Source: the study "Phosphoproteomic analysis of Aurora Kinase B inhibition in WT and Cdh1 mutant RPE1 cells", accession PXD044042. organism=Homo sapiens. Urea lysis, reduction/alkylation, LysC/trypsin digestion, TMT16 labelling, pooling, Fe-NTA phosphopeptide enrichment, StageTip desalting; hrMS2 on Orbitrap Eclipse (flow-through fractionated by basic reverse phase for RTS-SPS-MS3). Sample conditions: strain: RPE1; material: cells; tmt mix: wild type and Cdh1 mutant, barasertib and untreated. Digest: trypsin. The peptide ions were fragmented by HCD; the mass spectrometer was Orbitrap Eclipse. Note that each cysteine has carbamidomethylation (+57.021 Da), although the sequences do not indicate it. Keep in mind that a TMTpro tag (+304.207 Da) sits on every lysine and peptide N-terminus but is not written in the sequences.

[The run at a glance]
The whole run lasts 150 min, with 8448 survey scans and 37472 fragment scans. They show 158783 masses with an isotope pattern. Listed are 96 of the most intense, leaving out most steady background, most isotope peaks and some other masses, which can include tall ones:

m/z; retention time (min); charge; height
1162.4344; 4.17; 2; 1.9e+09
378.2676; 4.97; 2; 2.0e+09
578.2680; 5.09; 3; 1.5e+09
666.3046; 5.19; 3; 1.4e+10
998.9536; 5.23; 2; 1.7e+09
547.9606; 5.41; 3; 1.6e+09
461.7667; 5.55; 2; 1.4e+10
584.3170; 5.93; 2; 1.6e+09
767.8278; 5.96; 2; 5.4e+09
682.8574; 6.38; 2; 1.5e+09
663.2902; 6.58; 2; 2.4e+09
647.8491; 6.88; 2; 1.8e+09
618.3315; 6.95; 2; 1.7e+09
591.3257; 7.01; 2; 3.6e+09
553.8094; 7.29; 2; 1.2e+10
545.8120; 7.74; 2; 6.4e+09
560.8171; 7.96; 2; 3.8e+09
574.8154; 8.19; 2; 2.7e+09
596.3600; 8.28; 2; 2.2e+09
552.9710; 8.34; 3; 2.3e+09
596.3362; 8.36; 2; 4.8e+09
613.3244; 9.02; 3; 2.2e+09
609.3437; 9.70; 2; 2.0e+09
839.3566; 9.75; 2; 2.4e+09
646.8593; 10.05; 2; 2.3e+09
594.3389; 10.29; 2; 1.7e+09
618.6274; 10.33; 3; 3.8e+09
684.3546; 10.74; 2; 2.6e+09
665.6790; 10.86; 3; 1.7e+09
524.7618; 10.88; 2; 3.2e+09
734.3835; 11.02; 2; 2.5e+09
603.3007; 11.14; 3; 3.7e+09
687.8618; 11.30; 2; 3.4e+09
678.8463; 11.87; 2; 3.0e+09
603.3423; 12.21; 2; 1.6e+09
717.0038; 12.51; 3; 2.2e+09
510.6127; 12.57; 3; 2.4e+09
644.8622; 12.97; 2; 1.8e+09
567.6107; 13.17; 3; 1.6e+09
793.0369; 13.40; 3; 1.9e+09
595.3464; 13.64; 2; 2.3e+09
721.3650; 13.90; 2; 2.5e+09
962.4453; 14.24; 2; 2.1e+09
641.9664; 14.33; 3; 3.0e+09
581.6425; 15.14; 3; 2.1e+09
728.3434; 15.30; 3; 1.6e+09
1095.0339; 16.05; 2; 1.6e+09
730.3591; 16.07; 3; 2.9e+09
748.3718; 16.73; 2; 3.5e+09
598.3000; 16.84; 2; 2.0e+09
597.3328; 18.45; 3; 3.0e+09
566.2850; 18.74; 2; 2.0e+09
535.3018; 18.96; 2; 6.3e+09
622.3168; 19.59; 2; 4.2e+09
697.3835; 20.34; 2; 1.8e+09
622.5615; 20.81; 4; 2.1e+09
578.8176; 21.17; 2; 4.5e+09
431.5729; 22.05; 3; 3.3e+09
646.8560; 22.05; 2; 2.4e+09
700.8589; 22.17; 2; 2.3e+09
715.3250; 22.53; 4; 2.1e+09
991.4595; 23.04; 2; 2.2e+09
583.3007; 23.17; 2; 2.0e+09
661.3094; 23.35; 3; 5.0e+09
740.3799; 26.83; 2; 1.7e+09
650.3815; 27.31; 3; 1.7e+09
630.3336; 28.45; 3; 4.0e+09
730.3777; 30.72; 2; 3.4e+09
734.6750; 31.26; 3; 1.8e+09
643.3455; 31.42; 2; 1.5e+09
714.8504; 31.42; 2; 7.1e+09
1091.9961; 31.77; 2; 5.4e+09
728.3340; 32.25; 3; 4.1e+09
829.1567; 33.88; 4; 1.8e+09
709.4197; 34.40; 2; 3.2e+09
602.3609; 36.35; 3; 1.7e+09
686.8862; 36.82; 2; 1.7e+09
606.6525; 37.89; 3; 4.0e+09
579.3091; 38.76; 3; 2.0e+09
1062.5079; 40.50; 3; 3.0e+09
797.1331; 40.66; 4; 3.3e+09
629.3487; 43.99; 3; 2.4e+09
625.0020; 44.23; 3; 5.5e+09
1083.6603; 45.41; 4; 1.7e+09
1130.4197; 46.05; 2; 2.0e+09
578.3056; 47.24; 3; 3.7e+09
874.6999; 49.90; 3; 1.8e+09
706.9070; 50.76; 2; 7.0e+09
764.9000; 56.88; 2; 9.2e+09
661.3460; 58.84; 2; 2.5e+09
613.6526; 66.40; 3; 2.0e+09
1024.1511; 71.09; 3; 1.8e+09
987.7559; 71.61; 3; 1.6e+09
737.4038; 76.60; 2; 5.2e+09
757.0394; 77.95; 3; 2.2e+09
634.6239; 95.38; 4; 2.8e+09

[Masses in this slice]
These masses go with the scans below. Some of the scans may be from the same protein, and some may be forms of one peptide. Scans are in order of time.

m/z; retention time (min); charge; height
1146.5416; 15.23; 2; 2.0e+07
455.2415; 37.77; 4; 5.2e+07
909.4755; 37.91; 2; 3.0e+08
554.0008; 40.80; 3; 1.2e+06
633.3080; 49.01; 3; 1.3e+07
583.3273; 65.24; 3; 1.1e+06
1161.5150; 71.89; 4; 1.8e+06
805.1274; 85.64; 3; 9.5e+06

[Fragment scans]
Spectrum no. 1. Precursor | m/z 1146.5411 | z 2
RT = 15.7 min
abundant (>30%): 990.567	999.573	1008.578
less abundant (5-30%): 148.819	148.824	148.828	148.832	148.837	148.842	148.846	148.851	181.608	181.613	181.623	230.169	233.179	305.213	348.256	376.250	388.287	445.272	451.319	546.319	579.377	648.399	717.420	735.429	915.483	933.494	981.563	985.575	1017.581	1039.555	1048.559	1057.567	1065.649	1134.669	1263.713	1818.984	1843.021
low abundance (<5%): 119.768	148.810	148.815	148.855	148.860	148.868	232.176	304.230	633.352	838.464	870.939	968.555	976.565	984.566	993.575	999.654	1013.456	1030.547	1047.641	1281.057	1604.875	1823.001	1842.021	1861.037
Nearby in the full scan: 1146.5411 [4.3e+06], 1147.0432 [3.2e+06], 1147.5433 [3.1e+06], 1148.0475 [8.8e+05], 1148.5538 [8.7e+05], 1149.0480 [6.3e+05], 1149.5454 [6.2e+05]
Candidate peptides: {"AS[Phospho]TSKS[Phospho]ESS[Phospho]QK": "55%", "ASTS[Phospho]KS[Phospho]ESS[Phospho]QK": "5%", "AST[Phospho]SKS[Phospho]ESS[Phospho]QK": "5%", "AS[Phospho]TSKS[Phospho]ES[Phospho]SQK": "5%"}
Positional isomers that this scan does not fully resolve.
Source protein: Small ribosomal subunit protein eS6 (RPS6, P62753), if the peptide is right
Peak labels (first sequence):
305.213	cleaved tag
451.319	y1
376.250	b1
445.272	b2-98
1065.649	b5-98
579.377	y2
648.399	y3-98
735.429	y4-98
348.256	a1
546.319	b3-98
633.352	b4-98

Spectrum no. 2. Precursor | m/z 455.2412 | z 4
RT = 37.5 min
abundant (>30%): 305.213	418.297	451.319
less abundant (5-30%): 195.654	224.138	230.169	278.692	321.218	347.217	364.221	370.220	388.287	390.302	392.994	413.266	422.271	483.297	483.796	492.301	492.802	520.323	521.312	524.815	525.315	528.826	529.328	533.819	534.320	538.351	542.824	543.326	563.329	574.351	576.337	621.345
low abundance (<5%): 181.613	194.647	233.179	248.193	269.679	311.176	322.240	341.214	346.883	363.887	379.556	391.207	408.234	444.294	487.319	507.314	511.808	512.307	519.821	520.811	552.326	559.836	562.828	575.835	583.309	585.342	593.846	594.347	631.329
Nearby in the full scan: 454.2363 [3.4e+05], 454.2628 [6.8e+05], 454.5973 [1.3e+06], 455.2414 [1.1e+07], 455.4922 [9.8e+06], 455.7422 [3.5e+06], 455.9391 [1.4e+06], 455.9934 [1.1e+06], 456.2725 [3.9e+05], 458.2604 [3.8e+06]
Candidate peptides: {"LS[Phospho]SLRAS[Phospho]TSK": "35%", "LSS[Phospho]LRAS[Phospho]TSK": "25%", "LS[Phospho]SLRAST[Phospho]SK": "20%", "LSS[Phospho]LRAST[Phospho]SK": "15%"}
Positional isomers that this scan does not fully resolve.
Source protein: Small ribosomal subunit protein eS6 (RPS6, P62753)
Peak labels (first sequence):
305.213	cleaved tag
451.319	y1
418.297	b1
538.351	y2
390.302	a1
422.271	b5-98^2
574.351	b3-98
487.319	b2-98
269.679	y2^2

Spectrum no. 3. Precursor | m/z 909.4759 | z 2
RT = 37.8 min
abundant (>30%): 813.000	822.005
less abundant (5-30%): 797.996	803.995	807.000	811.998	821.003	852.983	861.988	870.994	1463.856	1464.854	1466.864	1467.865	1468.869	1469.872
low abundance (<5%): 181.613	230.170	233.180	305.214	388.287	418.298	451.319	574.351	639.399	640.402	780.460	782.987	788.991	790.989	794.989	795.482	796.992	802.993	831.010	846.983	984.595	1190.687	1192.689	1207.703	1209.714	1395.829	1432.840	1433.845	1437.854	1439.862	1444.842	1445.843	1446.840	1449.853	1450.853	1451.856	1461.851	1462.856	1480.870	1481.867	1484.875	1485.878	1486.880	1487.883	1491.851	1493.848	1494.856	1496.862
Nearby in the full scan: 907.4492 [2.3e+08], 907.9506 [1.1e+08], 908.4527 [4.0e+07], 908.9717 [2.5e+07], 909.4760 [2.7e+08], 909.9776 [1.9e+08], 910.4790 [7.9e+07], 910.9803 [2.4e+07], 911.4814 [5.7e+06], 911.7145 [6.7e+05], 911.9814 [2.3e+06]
Candidate peptides: {"LS[Phospho]SLRAS[Phospho]TSK": "45%", "LSS[Phospho]LRAS[Phospho]TSK": "35%"}
Positional isomers that this scan does not fully resolve.
Source protein: Small ribosomal subunit protein eS6 (RPS6, P62753), if the peptide is right
Peak labels (first sequence):
305.214	cleaved tag
418.298	b1
574.351	b3-98
451.319	y1
639.399	y3

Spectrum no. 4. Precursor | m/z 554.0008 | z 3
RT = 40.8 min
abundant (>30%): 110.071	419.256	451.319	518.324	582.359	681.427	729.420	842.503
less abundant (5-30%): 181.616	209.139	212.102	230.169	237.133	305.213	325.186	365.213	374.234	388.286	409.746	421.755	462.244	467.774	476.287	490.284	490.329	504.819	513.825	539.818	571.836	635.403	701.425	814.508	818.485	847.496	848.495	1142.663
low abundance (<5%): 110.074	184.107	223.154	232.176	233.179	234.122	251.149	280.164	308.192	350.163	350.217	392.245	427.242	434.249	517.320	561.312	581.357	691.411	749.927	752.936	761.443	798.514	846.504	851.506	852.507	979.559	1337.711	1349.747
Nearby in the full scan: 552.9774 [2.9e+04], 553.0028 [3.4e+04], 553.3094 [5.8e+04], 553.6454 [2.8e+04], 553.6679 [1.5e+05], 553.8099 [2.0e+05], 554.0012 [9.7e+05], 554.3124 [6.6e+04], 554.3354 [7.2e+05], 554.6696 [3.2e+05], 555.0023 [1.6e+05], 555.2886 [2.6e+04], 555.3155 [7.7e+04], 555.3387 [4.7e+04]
Candidate peptides: {"NVPNLHVMK": "99%"}
Source protein: Small ribosomal subunit protein eS10 (RPS10, P46783) (or a close relative)
Peak labels:
518.324	b2
582.359	y2
729.420	b4
110.071	H immonium
842.503	b5
681.427	y3
419.256	b1
451.319	y1
490.284	b6^2
814.508	a5
490.329	a2
212.102	int(PN)
818.485	y4
209.139	int(HV-28)
237.133	int(HV)
409.746	y4^2
701.425	a4
571.836	y7^2
305.213	cleaved tag
325.186	int(PNL)
539.818	b7^2
1142.663	y7
462.244	int(PNLH)
561.312	int(PNLHV)
251.149	int(LH)
979.559	b6
223.154	int(LH-28)
350.217	int(LHV)
184.107	int(PN-28)

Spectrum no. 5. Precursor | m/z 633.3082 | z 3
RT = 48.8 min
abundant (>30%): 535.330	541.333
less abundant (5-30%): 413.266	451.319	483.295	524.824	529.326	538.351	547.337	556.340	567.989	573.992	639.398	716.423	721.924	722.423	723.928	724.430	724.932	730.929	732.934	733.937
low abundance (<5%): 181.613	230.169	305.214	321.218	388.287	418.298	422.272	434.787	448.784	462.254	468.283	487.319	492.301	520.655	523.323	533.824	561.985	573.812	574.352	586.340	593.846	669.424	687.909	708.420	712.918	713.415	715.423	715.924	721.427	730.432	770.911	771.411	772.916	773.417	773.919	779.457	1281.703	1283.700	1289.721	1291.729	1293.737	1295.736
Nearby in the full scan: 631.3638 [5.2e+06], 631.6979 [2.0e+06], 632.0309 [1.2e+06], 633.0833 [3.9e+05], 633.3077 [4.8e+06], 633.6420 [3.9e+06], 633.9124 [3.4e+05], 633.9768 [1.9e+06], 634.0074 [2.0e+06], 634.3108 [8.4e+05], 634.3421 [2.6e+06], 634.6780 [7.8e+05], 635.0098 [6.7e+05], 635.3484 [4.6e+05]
Candidate peptides: {"LS[Phospho]S[Phospho]LRAS[Phospho]TSK": "85%"}
Source protein: Small ribosomal subunit protein eS6 (RPS6, P62753)
Peak labels:
524.824	y7-98^2
451.319	y1
538.351	y2
639.398	y3
418.298	b1
779.457	y5-98
305.214	cleaved tag
468.283	y6-98^2
708.420	y4-98
487.319	b2-98
573.812	y7^2
462.254	b5-98^2

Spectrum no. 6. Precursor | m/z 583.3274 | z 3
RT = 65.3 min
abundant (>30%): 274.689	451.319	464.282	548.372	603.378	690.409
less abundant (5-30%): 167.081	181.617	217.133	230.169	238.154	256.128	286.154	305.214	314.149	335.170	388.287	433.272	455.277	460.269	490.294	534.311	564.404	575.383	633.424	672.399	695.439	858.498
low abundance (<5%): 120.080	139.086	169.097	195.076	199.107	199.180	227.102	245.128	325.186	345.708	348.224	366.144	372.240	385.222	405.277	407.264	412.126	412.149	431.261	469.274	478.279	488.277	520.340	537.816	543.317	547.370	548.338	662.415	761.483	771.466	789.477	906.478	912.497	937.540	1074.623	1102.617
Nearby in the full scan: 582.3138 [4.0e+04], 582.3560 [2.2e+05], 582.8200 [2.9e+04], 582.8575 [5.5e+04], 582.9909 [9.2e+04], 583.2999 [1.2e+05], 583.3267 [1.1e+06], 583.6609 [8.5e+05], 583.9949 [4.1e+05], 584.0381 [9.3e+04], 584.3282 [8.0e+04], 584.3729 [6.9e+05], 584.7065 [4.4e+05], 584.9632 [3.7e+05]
Candidate peptides: {"QGLSVS[Phospho]PFPK": "99%"}
Source protein: Histone-lysine N-methyltransferase ASH1L (ASH1L, Q9NR48)
Peak labels:
548.372	y2
603.378	b3
451.319	y1
690.409	b4
274.689	y2^2
490.294	b2
858.498	b6-98
575.383	a3
217.133	int(PF-28)
433.272	b1
672.399	b4-18
305.214	cleaved tag
695.439	y3
789.477	b5
662.415	a4
761.483	a5
120.080	F immonium
1102.617	b8-98
431.261	y5-98^2
771.466	b5-18
405.277	a1
348.224	y3^2
412.126	int(S[Phospho]PF)
245.128	int(PF)

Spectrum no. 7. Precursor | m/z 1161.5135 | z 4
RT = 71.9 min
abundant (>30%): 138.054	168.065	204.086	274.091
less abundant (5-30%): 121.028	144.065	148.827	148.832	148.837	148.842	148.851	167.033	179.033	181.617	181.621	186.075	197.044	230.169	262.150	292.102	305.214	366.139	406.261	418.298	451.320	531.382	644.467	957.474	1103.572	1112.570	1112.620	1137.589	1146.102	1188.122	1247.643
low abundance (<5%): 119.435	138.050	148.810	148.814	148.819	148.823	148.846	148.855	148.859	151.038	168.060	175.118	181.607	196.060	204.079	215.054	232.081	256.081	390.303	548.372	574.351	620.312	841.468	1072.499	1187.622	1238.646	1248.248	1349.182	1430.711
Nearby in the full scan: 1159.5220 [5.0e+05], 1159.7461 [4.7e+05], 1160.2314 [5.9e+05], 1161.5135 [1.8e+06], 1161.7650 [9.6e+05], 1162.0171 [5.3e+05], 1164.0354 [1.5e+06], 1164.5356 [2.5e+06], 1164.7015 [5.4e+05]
Candidate peptides: {"ILLTCSLNDSATEVTGHR plus an N-glycan near 2352 Da; its composition is open": "90%"}
Source protein: Basigin (BSG, P35613)
Peak labels:
138.054	HexNAc fragment
204.086	HexNAc
168.065	HexNAc-2H2O
274.091	NeuAc-H2O
1247.643	Y1^2
366.139	HexHexNAc
186.075	HexNAc-H2O
418.298	b1
1146.102	Y0^2
957.474	y9
144.065	HexNAc fragment
644.467	b3
531.382	b2
292.102	NeuAc
305.214	cleaved tag
175.118	y1
390.303	a1
1349.182	Y2^2
1072.499	y10

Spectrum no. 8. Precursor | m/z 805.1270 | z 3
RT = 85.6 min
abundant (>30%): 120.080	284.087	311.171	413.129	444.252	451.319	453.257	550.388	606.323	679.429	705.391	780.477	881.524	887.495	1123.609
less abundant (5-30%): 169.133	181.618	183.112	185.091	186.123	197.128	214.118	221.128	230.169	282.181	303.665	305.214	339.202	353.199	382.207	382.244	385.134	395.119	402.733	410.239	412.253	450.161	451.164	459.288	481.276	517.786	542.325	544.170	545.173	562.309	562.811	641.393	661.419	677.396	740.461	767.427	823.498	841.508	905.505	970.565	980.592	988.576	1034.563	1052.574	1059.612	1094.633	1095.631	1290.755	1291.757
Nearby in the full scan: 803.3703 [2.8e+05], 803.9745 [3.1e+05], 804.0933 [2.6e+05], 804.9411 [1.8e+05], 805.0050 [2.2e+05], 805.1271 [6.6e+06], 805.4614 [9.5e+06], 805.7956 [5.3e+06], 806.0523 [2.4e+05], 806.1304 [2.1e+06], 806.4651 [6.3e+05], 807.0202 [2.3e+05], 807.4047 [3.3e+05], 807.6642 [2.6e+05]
Candidate peptides: unidentified

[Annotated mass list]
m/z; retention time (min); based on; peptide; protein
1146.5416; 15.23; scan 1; AS[Phospho]TSKS[Phospho]ESS[Phospho]QK (uncertain); RPS6, if the peptide is right
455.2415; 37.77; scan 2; LS[Phospho]SLRAS[Phospho]TSK (site uncertain); RPS6
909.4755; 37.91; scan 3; LS[Phospho]SLRAS[Phospho]TSK (only a guess); RPS6, if the peptide is right
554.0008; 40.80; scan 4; NVPNLHVMK; RPS10 (or a close relative)
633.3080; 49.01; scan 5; LS[Phospho]S[Phospho]LRAS[Phospho]TSK; RPS6
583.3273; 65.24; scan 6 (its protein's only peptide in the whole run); QGLSVS[Phospho]PFPK; ASH1L (rests on one peptide)
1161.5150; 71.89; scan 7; ILLTCSLNDSATEVTGHR carrying about 2352 Da of N-glycan of unsettled composition; BSG
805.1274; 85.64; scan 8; unlabelled; -